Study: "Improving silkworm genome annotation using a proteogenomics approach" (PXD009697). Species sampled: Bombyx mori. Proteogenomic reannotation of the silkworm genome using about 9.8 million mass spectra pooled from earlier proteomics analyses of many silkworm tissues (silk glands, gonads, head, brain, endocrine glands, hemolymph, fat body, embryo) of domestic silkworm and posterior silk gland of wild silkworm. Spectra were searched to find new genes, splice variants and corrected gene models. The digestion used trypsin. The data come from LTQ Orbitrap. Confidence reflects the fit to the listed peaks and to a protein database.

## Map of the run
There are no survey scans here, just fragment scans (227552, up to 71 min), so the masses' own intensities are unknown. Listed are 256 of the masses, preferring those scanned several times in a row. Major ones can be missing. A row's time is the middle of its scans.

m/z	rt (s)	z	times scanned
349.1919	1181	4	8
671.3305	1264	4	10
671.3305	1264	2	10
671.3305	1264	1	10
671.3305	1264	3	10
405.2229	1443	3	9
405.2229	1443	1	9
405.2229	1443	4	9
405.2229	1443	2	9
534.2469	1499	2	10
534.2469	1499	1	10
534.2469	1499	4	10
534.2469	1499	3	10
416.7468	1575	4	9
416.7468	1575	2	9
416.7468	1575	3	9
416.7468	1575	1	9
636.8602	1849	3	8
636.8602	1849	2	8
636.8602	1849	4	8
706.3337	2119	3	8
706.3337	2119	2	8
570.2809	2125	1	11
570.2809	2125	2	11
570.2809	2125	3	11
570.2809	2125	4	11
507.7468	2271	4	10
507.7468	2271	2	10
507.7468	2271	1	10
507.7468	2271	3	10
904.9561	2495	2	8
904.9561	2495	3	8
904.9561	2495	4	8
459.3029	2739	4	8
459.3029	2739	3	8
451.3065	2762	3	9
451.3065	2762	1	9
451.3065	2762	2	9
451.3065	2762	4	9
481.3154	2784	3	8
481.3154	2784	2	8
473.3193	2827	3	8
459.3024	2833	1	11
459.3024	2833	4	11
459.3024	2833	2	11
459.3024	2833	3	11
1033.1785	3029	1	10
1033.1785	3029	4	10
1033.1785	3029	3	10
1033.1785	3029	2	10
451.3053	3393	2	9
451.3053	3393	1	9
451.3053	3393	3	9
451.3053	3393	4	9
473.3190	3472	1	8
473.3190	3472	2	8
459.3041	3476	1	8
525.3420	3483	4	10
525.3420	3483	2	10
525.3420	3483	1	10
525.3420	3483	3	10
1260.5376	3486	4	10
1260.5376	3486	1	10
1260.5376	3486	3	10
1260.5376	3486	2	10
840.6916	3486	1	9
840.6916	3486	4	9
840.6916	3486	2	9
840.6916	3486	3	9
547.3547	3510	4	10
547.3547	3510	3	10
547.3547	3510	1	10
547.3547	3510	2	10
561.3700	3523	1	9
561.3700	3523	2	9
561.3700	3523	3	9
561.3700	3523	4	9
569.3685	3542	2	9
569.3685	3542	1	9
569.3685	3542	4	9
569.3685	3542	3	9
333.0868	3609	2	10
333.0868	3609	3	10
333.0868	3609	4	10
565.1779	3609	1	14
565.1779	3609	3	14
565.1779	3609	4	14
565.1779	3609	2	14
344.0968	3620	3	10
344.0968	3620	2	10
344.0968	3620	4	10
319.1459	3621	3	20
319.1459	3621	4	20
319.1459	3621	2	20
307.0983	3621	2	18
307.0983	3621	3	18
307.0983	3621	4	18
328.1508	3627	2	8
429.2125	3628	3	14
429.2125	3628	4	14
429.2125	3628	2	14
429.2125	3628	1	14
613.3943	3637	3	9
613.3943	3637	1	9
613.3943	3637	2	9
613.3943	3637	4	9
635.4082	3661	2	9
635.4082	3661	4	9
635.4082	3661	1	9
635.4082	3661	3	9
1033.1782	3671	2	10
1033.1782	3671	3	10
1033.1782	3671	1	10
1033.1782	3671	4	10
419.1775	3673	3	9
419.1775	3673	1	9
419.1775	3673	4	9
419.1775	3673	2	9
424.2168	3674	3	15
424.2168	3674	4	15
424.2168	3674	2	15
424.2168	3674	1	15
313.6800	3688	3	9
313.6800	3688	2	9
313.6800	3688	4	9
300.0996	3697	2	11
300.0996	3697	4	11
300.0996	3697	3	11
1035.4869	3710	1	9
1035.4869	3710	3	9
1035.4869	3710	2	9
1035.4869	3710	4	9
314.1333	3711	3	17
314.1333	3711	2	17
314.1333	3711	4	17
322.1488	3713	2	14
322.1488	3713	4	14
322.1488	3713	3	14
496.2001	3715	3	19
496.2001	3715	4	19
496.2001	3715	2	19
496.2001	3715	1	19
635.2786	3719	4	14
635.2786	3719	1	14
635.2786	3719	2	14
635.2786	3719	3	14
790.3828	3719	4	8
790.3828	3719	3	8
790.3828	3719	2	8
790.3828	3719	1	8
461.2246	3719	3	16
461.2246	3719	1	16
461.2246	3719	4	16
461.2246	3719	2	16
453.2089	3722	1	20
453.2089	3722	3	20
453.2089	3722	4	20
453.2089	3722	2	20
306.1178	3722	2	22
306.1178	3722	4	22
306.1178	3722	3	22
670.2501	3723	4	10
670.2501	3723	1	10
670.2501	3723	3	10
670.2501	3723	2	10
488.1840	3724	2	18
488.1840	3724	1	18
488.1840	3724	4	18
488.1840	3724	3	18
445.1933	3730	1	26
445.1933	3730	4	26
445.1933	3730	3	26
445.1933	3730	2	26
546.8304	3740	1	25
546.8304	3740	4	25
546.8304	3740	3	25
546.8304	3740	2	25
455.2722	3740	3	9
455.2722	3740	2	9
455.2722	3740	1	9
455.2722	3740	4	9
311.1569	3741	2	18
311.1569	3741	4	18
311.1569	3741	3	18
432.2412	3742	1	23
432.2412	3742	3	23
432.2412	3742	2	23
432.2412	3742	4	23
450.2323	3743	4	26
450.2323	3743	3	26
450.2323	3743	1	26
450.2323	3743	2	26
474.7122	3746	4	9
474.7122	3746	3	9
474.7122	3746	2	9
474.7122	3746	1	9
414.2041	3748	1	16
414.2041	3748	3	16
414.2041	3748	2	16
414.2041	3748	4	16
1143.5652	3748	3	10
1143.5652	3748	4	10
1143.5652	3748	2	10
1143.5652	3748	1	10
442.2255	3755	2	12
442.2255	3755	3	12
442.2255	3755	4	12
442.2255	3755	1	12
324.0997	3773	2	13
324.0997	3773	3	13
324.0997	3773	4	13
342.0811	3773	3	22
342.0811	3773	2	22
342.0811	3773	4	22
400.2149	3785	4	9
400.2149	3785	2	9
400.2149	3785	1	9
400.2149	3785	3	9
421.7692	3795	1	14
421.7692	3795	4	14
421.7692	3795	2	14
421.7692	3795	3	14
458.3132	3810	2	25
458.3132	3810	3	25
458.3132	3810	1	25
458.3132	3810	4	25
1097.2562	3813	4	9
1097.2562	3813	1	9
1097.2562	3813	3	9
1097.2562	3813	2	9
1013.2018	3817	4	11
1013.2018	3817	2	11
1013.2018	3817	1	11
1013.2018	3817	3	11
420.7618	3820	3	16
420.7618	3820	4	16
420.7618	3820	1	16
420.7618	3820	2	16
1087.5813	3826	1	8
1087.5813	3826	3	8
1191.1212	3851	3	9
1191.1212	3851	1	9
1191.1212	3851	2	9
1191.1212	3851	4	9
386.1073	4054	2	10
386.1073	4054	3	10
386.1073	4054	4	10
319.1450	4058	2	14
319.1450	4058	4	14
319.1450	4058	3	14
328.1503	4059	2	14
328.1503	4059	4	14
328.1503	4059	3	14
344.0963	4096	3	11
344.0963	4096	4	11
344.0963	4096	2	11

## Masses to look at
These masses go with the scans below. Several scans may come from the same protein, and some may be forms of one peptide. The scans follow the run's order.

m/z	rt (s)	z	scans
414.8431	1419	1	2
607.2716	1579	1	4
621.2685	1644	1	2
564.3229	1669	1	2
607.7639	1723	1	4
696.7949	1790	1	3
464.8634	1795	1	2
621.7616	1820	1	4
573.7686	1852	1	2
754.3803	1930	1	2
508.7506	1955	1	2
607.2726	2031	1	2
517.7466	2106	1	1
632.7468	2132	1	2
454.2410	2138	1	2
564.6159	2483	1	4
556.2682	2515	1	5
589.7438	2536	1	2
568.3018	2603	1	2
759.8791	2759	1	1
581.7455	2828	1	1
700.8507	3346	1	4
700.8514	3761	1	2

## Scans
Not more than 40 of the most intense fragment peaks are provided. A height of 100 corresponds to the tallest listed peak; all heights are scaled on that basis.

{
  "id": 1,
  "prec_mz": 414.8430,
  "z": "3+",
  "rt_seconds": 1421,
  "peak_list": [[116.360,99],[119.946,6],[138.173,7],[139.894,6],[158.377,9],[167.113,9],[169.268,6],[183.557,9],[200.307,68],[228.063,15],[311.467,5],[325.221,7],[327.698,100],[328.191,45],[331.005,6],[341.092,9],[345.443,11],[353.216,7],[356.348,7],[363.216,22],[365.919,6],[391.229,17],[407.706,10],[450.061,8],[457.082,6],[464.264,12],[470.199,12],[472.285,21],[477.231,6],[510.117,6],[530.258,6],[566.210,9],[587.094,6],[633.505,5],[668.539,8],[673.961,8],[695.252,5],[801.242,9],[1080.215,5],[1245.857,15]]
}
Peaks accounted for:
477.231,b4
530.258,b5-H2O
566.210,y4
695.252,y5
Peptide: FDTLAEC[+58.0055]EQ[+0.9840]K, probability 0.35; alternatively another sequence or form, probability 0.65
Protein: Chymotrypsin inhibitor SCI-II (P10832), if the peptide is right

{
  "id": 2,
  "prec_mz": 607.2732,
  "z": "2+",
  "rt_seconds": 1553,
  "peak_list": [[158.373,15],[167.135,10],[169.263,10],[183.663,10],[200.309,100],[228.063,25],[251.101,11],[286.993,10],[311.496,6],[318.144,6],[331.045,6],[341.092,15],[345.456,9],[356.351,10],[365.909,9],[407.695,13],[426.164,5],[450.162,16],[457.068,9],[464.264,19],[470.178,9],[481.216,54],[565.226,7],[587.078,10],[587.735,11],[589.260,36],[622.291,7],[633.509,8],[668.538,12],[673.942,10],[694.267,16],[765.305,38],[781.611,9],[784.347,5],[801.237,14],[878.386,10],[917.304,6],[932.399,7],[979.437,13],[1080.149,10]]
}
Peaks accounted for:
318.144,b3-H2O
481.216,y8-H2O²⁺
565.226,y4
694.267,y5
765.305,y6
878.386,y7
979.437,y8
Peptide: FSTLAEC[+58.0055]EQK, probability 0.90
Protein: Chymotrypsin inhibitor SCI-III (P07481)

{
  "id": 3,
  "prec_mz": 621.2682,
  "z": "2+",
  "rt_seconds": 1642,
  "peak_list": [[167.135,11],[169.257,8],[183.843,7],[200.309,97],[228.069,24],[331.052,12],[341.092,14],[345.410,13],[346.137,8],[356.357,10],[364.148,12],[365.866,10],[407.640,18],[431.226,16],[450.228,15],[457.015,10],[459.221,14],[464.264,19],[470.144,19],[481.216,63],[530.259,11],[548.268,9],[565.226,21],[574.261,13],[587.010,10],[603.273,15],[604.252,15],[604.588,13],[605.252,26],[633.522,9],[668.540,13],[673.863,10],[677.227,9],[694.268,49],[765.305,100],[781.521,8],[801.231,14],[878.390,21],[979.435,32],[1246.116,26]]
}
Peaks accounted for:
346.137,b3-H2O
364.148,b3
459.221,b4-H2O
481.216,y8-H2O²⁺
530.259,b5-H2O
548.268,b5
565.226,y4
694.268,y5
765.305,y6
878.390,y7
979.435,y8
Peptide: FDTLAEC[+58.0055]EQK, probability 0.90
Protein: Chymotrypsin inhibitor SCI-II (P10832)

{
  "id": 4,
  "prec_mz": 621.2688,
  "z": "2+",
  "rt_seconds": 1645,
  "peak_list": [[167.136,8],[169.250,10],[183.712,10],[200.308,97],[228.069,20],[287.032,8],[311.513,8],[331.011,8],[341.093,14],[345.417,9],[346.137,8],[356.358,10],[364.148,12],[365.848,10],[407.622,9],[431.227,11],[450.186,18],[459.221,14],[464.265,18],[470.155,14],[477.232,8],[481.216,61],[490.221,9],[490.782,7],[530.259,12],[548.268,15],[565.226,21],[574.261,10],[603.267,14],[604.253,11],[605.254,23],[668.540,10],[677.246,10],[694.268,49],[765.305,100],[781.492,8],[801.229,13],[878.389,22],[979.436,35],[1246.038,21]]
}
The same precursor as scan 3 and at about the same time. The peaks in common include that scan's b3, b5, y4, y5, y6, y7 and y8.
Peaks accounted for:
346.137,b3-H2O
364.148,b3
459.221,b4-H2O
477.232,b4
481.216,y8-H2O²⁺
490.221,y8²⁺
530.259,b5-H2O
548.268,b5
565.226,y4
677.246,y5-NH3
694.268,y5
765.305,y6
878.389,y7
979.436,y8
Peptide: FDTLAEC[+58.0055]EQK, probability 0.90
Protein: Chymotrypsin inhibitor SCI-II (P10832)

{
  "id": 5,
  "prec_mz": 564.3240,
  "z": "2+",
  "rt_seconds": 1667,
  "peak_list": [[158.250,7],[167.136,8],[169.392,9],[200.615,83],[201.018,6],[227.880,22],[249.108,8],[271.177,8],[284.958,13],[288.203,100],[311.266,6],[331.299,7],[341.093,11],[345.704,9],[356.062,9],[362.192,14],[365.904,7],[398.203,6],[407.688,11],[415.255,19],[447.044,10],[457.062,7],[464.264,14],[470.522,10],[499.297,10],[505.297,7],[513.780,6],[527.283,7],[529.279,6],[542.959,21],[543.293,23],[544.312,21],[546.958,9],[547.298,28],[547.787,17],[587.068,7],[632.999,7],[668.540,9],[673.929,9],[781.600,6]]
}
Peaks accounted for: -
Peptide: unidentified

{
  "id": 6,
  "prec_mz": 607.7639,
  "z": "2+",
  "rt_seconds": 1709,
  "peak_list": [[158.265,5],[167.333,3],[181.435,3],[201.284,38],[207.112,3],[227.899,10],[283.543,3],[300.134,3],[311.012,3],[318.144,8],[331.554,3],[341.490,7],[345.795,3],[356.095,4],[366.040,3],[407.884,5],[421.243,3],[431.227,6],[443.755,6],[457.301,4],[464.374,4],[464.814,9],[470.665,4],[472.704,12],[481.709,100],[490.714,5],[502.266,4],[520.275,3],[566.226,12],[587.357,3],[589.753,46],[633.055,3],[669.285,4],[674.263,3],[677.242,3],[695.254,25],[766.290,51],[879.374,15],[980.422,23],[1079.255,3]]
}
Against scan 2, the neutral mass is about 0.98 Da heavier. Moved by the same mass: scan 2's y5 to 695.254, y6 to 766.290, y7 to 879.374, y8 to 980.422.
Peaks accounted for:
207.112,a2
318.144,b3-H2O
431.227,b4-H2O
481.709,y8-H2O²⁺
490.714,y8²⁺
502.266,b5-H2O
520.275,b5
677.242,y5-H2O
695.254,y5
766.290,y6
879.374,y7
980.422,y8
Peptide: FSTLAEC[+58.0055]EQ[+0.9840]K, probability 0.70; alternatively another sequence or form, probability 0.30
Protein: Chymotrypsin inhibitor SCI-III (P07481), if the peptide is right

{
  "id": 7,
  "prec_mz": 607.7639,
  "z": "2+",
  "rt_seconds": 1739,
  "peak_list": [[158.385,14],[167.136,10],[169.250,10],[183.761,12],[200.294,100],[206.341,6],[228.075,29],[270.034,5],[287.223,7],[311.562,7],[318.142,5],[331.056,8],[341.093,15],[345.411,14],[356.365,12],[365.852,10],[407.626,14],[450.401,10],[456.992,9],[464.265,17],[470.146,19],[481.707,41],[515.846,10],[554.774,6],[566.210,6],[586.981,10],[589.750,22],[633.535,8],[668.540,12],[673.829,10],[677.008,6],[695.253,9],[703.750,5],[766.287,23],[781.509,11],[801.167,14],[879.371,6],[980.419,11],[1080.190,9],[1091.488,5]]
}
Against scan 2, this peptide measures about 0.98 Da heavier. Shifted by that mass: that scan's y4 to 566.210, y5 to 695.253, y6 to 766.287, y7 to 879.371, y8 to 980.419.
Peaks accounted for:
318.142,b3-H2O
481.707,y8-H2O²⁺
566.210,y4
695.253,y5
766.287,y6
879.371,y7
980.419,y8
Peptide: FSTLAEC[+58.0055]EQ[+0.9840]K, probability 0.90
Protein: Chymotrypsin inhibitor SCI-III (P07481)

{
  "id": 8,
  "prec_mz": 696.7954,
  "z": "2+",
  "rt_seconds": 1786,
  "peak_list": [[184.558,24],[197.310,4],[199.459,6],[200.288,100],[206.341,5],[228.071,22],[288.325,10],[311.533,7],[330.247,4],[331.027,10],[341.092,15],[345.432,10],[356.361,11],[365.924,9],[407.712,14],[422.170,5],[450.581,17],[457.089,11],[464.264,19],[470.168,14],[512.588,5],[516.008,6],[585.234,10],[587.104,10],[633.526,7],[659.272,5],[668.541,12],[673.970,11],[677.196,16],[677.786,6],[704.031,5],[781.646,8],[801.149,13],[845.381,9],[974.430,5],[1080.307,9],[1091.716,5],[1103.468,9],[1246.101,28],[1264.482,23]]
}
Peaks accounted for:
422.170,y4
585.234,y5
845.381,y7
974.430,y8
1103.468,y9
1264.482,y10
Peptide: KC[+58.0055]EEFIYGGC[+58.0055]K, probability 0.90
Protein: Chymotrypsin inhibitor SCI-II (P10832)

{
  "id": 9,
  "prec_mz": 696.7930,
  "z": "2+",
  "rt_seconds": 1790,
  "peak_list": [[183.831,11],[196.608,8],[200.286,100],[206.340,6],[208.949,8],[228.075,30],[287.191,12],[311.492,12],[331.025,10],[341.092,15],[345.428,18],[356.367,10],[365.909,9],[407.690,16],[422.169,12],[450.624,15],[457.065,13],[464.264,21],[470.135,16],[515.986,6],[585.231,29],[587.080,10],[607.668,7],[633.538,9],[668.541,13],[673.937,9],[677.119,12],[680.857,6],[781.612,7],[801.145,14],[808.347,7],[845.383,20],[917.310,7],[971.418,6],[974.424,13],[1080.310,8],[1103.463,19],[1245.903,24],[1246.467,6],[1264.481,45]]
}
Same precursor as scan 8 and at about the same time. Recurring here: scan 8's y4, y5, y7, y8, y9 and y10.
Peaks accounted for:
422.169,y4
585.231,y5
808.347,b6
845.383,y7
971.418,b7
974.424,y8
1103.463,y9
1246.467,b10
1264.481,y10
Peptide: KC[+58.0055]EEFIYGGC[+58.0055]K, probability 0.90
Protein: Chymotrypsin inhibitor SCI-II (P10832)

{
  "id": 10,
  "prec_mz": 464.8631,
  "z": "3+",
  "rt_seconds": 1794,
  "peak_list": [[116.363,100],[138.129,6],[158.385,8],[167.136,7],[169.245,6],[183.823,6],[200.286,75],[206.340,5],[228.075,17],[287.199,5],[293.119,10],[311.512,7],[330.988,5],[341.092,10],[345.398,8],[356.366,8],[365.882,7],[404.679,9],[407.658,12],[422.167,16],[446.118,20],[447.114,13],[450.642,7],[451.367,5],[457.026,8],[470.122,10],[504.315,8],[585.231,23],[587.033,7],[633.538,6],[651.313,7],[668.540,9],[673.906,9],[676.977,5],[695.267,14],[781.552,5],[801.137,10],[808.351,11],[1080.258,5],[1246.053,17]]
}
Same neutral mass as scan 9, in a different charge state and at about the same time. Recurring here: that scan's b6, y4 and y5.
Peaks accounted for:
293.119,y5²⁺
404.679,b6²⁺
422.167,y4
585.231,y5
695.267,b5
808.351,b6
Peptide: KC[+58.0055]EEFIYGGC[+58.0055]K, probability 0.90
Protein: Chymotrypsin inhibitor SCI-II (P10832)

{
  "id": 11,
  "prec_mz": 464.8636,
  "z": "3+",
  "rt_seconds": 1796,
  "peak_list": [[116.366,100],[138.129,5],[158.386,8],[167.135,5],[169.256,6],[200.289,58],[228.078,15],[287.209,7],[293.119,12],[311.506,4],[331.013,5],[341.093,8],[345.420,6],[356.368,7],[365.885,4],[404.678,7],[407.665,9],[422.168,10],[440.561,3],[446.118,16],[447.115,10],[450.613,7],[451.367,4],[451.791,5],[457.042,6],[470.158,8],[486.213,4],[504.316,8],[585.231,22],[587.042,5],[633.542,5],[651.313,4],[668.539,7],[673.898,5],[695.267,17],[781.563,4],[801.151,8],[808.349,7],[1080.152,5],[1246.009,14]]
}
The same precursor as scan 10 and at about the same time. Shared peaks include scan 10's b5, b6, b6²⁺, y4, y5 and y5²⁺.
Peaks accounted for:
293.119,y5²⁺
404.678,b6²⁺
422.168,y4
486.213,b7²⁺
585.231,y5
695.267,b5
808.349,b6
Peptide: KC[+58.0055]EEFIYGGC[+58.0055]K, probability 0.90
Protein: Chymotrypsin inhibitor SCI-II (P10832)

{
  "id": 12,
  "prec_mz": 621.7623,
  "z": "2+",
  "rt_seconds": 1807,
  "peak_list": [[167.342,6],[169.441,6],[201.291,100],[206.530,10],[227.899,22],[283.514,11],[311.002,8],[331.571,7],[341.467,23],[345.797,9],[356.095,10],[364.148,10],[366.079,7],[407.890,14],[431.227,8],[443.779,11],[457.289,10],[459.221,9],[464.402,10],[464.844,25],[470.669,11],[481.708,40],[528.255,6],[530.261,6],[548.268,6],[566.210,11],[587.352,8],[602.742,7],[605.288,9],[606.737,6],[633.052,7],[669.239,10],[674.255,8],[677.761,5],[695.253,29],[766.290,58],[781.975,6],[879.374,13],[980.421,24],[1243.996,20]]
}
Peaks accounted for:
364.148,b3
459.221,b4-H2O
481.708,y8-H2O²⁺
530.261,b5-H2O
548.268,b5
566.210,y4
695.253,y5
766.290,y6
879.374,y7
980.421,y8
Peptide: FN[+0.9840]TLAEC[+58.0055]EQ[+0.9840]K, probability 0.85; alternatively another sequence or form, probability 0.15
Protein: a variant or close relative of Chymotrypsin inhibitor SCI-III (P07481)

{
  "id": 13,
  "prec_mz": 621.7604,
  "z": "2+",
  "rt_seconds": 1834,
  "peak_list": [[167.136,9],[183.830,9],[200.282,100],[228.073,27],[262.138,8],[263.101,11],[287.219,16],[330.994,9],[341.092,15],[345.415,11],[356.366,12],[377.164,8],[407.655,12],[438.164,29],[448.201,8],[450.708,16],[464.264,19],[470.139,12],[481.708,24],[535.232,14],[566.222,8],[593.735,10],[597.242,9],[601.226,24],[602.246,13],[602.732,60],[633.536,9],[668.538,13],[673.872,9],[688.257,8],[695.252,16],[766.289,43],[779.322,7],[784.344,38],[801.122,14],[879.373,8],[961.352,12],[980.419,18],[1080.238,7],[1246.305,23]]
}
Same precursor as scan 12 and at about the same time. Shared peaks include that scan's y5, y6, y7 and y8.
Peaks accounted for:
263.101,b2
481.708,y8-H2O²⁺
695.252,y5
766.289,y6
879.373,y7
980.419,y8
Peptide: FN[+0.9840]TLAEC[+58.0055]EQ[+0.9840]K, probability 0.80; alternatively another sequence or form, probability 0.20
Protein: a variant or close relative of Chymotrypsin inhibitor SCI-III (P07481), if the peptide is right

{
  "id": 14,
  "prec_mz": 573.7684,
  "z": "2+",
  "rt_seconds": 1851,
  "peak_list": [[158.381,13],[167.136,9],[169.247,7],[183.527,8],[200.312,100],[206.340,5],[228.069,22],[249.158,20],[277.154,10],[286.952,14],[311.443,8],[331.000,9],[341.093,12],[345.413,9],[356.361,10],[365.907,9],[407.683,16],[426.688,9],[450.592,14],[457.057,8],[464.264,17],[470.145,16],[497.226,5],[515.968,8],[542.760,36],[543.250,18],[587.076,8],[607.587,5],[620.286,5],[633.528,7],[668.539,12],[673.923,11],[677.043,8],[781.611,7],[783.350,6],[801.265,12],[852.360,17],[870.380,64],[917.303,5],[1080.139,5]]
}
Peaks accounted for:
249.158,a2
277.154,b2
426.688,y7-H2O²⁺
620.286,y5
783.350,y6
852.360,y7-H2O
870.380,y7
Peptide: LYSYNQ[Deamidated]ETK, probability 0.40; alternatively LYSYN[Deamidated]QETK, probability 0.25; alternatively another sequence or form, probability 0.35
The site of the modification is ambiguous.
Protein: Chymotrypsin inhibitor SCI-III (P07481), if the peptide is right

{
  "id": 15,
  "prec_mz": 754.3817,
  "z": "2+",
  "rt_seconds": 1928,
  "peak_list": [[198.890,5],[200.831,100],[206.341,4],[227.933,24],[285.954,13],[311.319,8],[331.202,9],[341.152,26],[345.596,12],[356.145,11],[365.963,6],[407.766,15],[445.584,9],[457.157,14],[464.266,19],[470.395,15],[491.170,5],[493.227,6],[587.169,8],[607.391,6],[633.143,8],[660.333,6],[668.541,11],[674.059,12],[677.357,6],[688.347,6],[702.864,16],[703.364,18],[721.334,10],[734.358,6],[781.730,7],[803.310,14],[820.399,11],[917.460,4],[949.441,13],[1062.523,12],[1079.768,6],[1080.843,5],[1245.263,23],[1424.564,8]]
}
Peaks accounted for:
660.333,y12²⁺
688.347,b7
721.334,y6
820.399,y7
949.441,y8
1062.523,y9
Peptide: STSGLLEVSEDN[Deamidated]KK, probability 0.40; alternatively another sequence or form, probability 0.60
Protein: La protein homolog (A0A8R1WIK7), if the peptide is right

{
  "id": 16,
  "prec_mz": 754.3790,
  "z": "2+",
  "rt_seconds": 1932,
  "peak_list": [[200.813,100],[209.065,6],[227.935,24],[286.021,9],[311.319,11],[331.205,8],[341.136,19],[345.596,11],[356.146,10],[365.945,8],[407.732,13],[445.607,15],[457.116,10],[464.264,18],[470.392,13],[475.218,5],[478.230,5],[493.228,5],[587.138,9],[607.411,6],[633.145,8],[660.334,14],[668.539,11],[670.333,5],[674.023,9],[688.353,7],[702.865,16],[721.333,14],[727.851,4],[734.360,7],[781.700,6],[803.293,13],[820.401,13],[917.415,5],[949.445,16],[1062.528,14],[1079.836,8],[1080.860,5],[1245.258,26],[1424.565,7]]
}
Peaks accounted for:
660.334,y12²⁺
670.333,b7-H2O
688.353,b7
721.333,y6
820.401,y7
949.445,y8
1062.528,y9
Peptide: STSGLLEVSEDN[Deamidated]KK, probability 0.45; alternatively another sequence or form, probability 0.55
Protein: La protein homolog (A0A8R1WIK7), if the peptide is right

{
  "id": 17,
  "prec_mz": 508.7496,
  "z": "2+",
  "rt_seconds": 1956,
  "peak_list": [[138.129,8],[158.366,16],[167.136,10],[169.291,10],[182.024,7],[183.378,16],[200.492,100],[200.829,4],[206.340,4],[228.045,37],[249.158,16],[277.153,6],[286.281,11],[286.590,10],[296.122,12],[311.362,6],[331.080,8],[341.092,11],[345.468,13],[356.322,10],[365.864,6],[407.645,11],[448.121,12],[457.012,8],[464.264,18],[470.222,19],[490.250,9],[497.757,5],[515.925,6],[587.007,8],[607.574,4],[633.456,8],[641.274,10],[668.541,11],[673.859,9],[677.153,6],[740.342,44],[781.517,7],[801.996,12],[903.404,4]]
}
Peaks accounted for:
249.158,a2
277.153,b2
641.274,y5
740.342,y6
903.404,y7
Peptide: IYVSDQ[Deamidated]YK, probability 0.55; alternatively another sequence or form, probability 0.45
Protein: Antichymotrypsin-1 (Q03383), if the peptide is right

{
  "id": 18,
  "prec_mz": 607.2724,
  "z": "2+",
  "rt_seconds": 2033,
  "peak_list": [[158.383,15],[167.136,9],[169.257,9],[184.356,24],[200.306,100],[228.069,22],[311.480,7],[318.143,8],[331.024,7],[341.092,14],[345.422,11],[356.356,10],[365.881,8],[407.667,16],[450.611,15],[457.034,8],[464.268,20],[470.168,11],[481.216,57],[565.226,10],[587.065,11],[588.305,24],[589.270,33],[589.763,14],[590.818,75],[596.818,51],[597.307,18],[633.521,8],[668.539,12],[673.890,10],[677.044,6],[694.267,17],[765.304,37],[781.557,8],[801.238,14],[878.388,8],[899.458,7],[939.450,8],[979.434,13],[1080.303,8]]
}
Same precursor as scan 2, but 8 min later. Shared peaks include that scan's y4, y5, y6, y7 and y8.
Peaks accounted for:
318.143,b3-H2O
481.216,y8-H2O²⁺
565.226,y4
694.267,y5
765.304,y6
878.388,y7
979.434,y8
Peptide: FSTLAEC[+58.0055]EQK, probability 0.90
Protein: Chymotrypsin inhibitor SCI-III (P07481)

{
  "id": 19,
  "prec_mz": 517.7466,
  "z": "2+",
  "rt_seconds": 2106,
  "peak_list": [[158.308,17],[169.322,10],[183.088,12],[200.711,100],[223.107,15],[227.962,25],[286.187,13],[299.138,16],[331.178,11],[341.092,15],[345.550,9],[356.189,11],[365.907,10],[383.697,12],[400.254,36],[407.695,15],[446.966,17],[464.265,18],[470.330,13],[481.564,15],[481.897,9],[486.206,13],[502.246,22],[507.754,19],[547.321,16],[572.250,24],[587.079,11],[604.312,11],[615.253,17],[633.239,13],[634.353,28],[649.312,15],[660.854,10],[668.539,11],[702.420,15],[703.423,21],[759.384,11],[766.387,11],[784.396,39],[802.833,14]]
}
Peaks accounted for:
223.107,a2
383.697,y6-H2O²⁺
766.387,y6-H2O
784.396,y6
Peptide: SYSEFFVR, probability 0.60; alternatively another sequence or form, probability 0.40
Protein: Peptidase S1 domain-containing protein (A0A8R2DN59), if the peptide is right

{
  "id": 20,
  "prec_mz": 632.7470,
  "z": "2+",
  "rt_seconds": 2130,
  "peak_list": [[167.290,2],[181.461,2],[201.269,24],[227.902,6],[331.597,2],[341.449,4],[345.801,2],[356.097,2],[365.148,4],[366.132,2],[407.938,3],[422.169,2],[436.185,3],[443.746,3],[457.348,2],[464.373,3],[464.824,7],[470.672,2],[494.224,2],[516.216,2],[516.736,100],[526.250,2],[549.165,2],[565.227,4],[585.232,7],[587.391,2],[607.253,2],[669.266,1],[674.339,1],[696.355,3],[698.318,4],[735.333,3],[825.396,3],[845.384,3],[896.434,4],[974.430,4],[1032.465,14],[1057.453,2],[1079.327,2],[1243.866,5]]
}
Against scan 9, the neutral mass is about 128.09 Da lighter. Shared peaks include that scan's y4, y5, y7 and y8.
Peaks accounted for:
365.148,y3
422.169,y4
549.165,b4-H2O
585.232,y5
698.318,y6
845.384,y7
974.430,y8
Peptide: C[+58.0055]EEFIYGGC[+58.0055]K, probability 0.90
Protein: Chymotrypsin inhibitor SCI-II (P10832)

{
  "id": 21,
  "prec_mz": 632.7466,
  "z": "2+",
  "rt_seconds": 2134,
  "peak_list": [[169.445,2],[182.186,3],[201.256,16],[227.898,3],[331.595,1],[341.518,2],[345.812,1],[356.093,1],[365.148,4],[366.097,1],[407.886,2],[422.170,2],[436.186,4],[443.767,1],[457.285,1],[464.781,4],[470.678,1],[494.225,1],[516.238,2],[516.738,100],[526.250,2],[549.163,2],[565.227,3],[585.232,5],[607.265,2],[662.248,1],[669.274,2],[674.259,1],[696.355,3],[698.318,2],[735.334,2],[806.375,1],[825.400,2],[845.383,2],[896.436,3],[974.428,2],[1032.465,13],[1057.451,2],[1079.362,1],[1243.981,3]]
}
The same precursor as scan 20 and at about the same time. Recurring here: scan 20's y3, y4, y5, y6, y7 and y8.
Peaks accounted for:
365.148,y3
422.170,y4
549.163,b4-H2O
585.232,y5
662.248,b5-H2O
698.318,y6
845.383,y7
974.428,y8
Peptide: C[+58.0055]EEFIYGGC[+58.0055]K, probability 0.90
Protein: Chymotrypsin inhibitor SCI-II (P10832)

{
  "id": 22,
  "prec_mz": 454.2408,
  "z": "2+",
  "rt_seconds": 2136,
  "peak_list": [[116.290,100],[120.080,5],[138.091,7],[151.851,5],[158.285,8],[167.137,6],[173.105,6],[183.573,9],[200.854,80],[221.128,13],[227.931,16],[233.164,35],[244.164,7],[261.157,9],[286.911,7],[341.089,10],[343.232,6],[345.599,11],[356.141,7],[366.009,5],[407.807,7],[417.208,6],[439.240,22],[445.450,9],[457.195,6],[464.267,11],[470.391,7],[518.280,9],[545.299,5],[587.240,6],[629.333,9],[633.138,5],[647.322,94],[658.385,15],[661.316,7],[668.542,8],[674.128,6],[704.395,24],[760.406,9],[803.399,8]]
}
Peaks accounted for:
120.080,imm F
233.164,a2
261.157,b2
518.280,y4
647.322,y5
760.406,y6
Peptide: FLQ[Deamidated]EQ[Deamidated]IK, probability 0.90
Protein: La protein homolog (A0A8R1WIK7)

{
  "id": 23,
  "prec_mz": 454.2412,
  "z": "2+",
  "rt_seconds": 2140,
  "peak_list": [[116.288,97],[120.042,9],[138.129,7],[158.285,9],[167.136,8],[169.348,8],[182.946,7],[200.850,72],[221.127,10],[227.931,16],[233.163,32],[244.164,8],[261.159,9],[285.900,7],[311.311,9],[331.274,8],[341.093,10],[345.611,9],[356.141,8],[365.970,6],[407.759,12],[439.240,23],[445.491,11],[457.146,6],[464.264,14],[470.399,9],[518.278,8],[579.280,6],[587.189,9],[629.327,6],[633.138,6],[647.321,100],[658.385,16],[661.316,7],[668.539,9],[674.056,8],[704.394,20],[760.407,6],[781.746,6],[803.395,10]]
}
Same precursor as scan 22 and at about the same time. The peaks in common include that scan's b2, y4, y5 and y6.
Peaks accounted for:
233.163,a2
261.159,b2
518.278,y4
647.321,y5
760.407,y6
Peptide: FLQ[Deamidated]EQ[Deamidated]IK, probability 0.90
Protein: La protein homolog (A0A8R1WIK7)

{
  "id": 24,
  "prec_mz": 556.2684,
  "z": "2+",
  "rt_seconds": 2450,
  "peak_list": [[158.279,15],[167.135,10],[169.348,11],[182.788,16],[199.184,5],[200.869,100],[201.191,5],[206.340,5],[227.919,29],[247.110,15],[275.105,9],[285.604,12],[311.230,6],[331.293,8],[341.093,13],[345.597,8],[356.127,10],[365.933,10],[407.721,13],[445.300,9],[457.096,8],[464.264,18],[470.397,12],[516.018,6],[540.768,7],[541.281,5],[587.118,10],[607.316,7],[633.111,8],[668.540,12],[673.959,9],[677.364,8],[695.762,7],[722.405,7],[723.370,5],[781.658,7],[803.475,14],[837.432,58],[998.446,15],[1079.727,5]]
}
Peaks accounted for:
247.110,a2
275.105,b2
722.405,y6
837.432,y7
998.446,y8
Peptide: IC[+58.0055]DSEVIFK, probability 0.90
Protein: La protein homolog (A0A8R1WIK7)

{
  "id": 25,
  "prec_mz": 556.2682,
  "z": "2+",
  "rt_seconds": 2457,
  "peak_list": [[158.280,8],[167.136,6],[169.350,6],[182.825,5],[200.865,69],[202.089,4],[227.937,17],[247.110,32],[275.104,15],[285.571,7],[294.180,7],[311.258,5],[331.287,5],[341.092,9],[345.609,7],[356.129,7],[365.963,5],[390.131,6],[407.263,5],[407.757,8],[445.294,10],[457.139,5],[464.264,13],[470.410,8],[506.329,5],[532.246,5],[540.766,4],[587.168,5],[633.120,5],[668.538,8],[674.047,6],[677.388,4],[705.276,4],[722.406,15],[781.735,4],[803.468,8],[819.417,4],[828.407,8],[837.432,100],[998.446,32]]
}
The same precursor as scan 24 and at about the same time. The peaks in common include scan 24's b2, y6, y7 and y8.
Peaks accounted for:
247.110,a2
275.104,b2
294.180,y2
390.131,b3
407.263,y3
506.329,y4
705.276,b6
722.406,y6
819.417,y7-H2O
837.432,y7
998.446,y8
Peptide: IC[+58.0055]DSEVIFK, probability 0.90
Protein: La protein homolog (A0A8R1WIK7)

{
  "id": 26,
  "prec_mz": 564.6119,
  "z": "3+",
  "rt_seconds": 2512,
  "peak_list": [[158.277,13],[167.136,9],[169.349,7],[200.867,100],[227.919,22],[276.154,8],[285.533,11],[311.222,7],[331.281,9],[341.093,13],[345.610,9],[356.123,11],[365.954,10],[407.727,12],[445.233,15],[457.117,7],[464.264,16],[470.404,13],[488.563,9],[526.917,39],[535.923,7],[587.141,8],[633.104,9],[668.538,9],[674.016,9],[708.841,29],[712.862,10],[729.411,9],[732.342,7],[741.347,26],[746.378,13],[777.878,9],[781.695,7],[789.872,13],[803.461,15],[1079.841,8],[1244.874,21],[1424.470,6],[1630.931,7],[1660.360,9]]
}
Peaks accounted for:
276.154,y2
526.917,y14³⁺
708.841,b13²⁺
732.342,y13-H2O²⁺
741.347,y13²⁺
789.872,y14²⁺
Peptide: LPTGSVFHFSEVN[Deamidated]EK, probability 0.30; alternatively another sequence or form, probability 0.70
Protein: La protein homolog (A0A8R1WIK7), if the peptide is right

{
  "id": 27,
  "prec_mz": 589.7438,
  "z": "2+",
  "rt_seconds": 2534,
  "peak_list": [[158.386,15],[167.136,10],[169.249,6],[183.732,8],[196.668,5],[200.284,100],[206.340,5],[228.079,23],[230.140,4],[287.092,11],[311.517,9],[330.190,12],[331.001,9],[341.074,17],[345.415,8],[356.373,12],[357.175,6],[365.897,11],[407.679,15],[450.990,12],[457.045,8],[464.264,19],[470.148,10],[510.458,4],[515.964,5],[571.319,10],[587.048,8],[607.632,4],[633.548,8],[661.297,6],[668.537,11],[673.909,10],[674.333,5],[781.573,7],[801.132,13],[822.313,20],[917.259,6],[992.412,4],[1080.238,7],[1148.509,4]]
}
Peaks accounted for:
357.175,b4
661.297,y5
822.313,y6
992.412,y8
Peptide: DAGLC[+58.0055]FGYM[+15.9949]K, probability 0.50; alternatively another sequence or form, probability 0.50
Protein: Chymotrypsin inhibitor SCI-III (P07481), if the peptide is right

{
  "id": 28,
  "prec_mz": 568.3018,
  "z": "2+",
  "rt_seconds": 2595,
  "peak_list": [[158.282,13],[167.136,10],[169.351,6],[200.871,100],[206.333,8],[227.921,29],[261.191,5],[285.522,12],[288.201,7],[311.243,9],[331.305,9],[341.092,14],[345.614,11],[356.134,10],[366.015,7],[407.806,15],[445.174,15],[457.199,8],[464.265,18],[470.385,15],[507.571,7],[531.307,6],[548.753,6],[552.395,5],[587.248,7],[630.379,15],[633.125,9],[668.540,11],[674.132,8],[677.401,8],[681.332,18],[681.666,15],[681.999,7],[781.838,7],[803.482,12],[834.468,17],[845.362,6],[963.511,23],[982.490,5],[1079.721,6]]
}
Peaks accounted for:
531.307,y5
630.379,y6
834.468,y8
963.511,y9
Peptide: TAEGFVEAALK, probability 0.90
Protein: protein disulfide-isomerase (A0A8R1WL22)

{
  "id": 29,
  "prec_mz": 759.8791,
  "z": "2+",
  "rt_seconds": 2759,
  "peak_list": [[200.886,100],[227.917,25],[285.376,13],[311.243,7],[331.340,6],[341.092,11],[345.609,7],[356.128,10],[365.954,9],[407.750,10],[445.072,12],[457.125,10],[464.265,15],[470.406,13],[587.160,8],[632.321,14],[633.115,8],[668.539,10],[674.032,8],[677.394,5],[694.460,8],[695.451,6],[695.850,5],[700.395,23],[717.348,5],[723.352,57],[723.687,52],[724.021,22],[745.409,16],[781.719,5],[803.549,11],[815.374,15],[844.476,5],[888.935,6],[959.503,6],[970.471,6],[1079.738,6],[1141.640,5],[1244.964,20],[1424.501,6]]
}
Peaks accounted for:
632.321,y6
745.409,y7
844.476,y8
959.503,y9
Peptide: LTEDTDVIAN[Deamidated]ALN[Deamidated]K, probability 0.60; alternatively another sequence or form, probability 0.40
Protein: La protein homolog (A0A8R1WIK7), if the peptide is right

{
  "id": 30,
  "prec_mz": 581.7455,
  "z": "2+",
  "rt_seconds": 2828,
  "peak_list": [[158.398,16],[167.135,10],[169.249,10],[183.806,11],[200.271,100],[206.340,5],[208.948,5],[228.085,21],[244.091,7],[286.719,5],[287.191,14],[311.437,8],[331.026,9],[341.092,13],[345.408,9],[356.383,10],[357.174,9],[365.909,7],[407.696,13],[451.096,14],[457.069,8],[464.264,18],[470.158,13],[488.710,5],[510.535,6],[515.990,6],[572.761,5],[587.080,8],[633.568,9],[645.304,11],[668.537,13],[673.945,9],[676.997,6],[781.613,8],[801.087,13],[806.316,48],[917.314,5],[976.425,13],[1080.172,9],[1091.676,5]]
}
Peaks accounted for:
244.091,b3
357.174,b4
488.710,y8²⁺
645.304,y5
806.316,y6
976.425,y8
Peptide: DAGLC[+58.0055]FGYMK, probability 0.65; alternatively another sequence or form, probability 0.35
Protein: Chymotrypsin inhibitor SCI-III (P07481), if the peptide is right

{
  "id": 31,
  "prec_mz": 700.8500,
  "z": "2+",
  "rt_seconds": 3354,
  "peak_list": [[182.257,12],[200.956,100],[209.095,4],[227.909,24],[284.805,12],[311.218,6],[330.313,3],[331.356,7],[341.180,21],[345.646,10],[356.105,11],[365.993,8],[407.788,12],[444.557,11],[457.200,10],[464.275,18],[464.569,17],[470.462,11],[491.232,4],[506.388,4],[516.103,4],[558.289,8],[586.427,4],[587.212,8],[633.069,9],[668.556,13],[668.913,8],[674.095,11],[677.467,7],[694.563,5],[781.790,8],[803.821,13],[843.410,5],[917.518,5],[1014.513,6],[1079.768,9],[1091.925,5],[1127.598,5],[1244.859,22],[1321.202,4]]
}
Peaks accounted for:
558.289,y4
843.410,b8
1014.513,y8
1127.598,y9
Peptide: DASLDDLLTYFK, probability 0.90
Protein: La protein homolog (A0A8R1WIK7)

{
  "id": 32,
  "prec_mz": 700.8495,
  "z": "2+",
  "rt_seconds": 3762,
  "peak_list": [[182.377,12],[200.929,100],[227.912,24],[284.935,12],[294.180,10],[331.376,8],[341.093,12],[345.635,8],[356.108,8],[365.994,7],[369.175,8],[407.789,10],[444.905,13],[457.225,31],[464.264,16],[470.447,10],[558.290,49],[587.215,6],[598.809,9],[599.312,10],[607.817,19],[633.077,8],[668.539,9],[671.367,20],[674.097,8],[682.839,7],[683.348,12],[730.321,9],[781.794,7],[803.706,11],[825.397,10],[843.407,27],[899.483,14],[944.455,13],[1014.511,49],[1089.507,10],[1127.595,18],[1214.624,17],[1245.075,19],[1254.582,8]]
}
Same precursor as scan 31, but 7 min later. Recurring here: that scan's b8, y4, y8 and y9.
Peaks accounted for:
294.180,y2
369.175,b4-H2O
457.225,int LDDL
558.290,y4
598.809,y10-H2O²⁺
599.312,y10-H2O²⁺ M+1
607.817,y10²⁺
671.367,y5
730.321,b7
825.397,b8-H2O
843.407,b8
899.483,y7
944.455,b9
1014.511,y8
1089.507,b10-H2O
1127.595,y9
1214.624,y10
1254.582,b11
Peptide: DASLDDLLTYFK, probability 0.99
Protein: La protein homolog (A0A8R1WIK7)

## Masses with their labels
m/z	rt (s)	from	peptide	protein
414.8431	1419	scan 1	FDTLAEC[+58.0055]EQ[+0.9840]K (only a guess)	Chymotrypsin inhibitor SCI-II (P10832), if the peptide is right
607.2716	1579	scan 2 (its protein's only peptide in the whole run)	FSTLAEC[+58.0055]EQK	Chymotrypsin inhibitor SCI-III (P07481) (rests on one peptide)
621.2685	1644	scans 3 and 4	FDTLAEC[+58.0055]EQK	Chymotrypsin inhibitor SCI-II (P10832)
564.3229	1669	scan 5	unlabelled	-
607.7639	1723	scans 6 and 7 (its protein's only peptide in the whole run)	FSTLAEC[+58.0055]EQ[+0.9840]K	Chymotrypsin inhibitor SCI-III (P07481) (rests on one peptide)
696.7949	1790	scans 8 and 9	KC[+58.0055]EEFIYGGC[+58.0055]K	Chymotrypsin inhibitor SCI-II (P10832)
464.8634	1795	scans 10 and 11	KC[+58.0055]EEFIYGGC[+58.0055]K	Chymotrypsin inhibitor SCI-II (P10832)
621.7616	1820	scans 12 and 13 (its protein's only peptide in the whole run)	FN[+0.9840]TLAEC[+58.0055]EQ[+0.9840]K	a variant or close relative of Chymotrypsin inhibitor SCI-III (P07481) (rests on one peptide)
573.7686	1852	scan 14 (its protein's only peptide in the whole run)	LYSYNQ[Deamidated]ETK (only a guess)	Chymotrypsin inhibitor SCI-III (P07481), if the peptide is right (rests on one peptide)
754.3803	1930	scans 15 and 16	STSGLLEVSEDN[Deamidated]KK (only a guess)	La protein homolog (A0A8R1WIK7), if the peptide is right
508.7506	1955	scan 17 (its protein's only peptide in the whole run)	IYVSDQ[Deamidated]YK (uncertain)	Antichymotrypsin-1 (Q03383), if the peptide is right (rests on one peptide)
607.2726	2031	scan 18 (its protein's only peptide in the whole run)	FSTLAEC[+58.0055]EQK	Chymotrypsin inhibitor SCI-III (P07481) (rests on one peptide)
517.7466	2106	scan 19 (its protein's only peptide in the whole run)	SYSEFFVR (uncertain)	Peptidase S1 domain-containing protein (A0A8R2DN59), if the peptide is right (rests on one peptide)
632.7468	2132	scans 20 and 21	C[+58.0055]EEFIYGGC[+58.0055]K	Chymotrypsin inhibitor SCI-II (P10832)
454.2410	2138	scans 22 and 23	FLQ[Deamidated]EQ[Deamidated]IK	La protein homolog (A0A8R1WIK7)
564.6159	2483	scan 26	LPTGSVFHFSEVN[Deamidated]EK (only a guess)	La protein homolog (A0A8R1WIK7), if the peptide is right
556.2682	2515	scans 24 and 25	IC[+58.0055]DSEVIFK	La protein homolog (A0A8R1WIK7)
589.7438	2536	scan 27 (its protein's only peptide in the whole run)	DAGLC[+58.0055]FGYM[+15.9949]K (only a guess)	Chymotrypsin inhibitor SCI-III (P07481), if the peptide is right (rests on one peptide)
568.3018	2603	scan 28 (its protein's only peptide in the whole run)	TAEGFVEAALK	protein disulfide-isomerase (A0A8R1WL22) (rests on one peptide)
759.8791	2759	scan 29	LTEDTDVIAN[Deamidated]ALN[Deamidated]K (uncertain)	La protein homolog (A0A8R1WIK7), if the peptide is right
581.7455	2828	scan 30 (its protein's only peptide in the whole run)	DAGLC[+58.0055]FGYMK (uncertain)	Chymotrypsin inhibitor SCI-III (P07481), if the peptide is right (rests on one peptide)
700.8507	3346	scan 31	DASLDDLLTYFK	La protein homolog (A0A8R1WIK7)
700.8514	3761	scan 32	DASLDDLLTYFK	La protein homolog (A0A8R1WIK7)

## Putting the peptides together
- Scans 2, 7, 12 and 18: 2 peptides of Chymotrypsin inhibitor SCI-III (P07481) or of its close relatives. Scans 6, 13, 14, 27 and 30 may belong here too.
- Scans 3, 4, 8, 9, 10, 11, 20 and 21: 3 peptides of Chymotrypsin inhibitor SCI-II (P10832). These scans cover residues 34-44 and 50-59 of its 62 residues. Scan 1 may belong here too.
- Scans 22, 23, 24, 25, 31 and 32: 3 peptides of La protein homolog (A0A8R1WIK7). These scans cover residues 51-57, 137-148 and 311-319 of its 380 residues. Scans 15, 16, 26 and 29 may belong here too.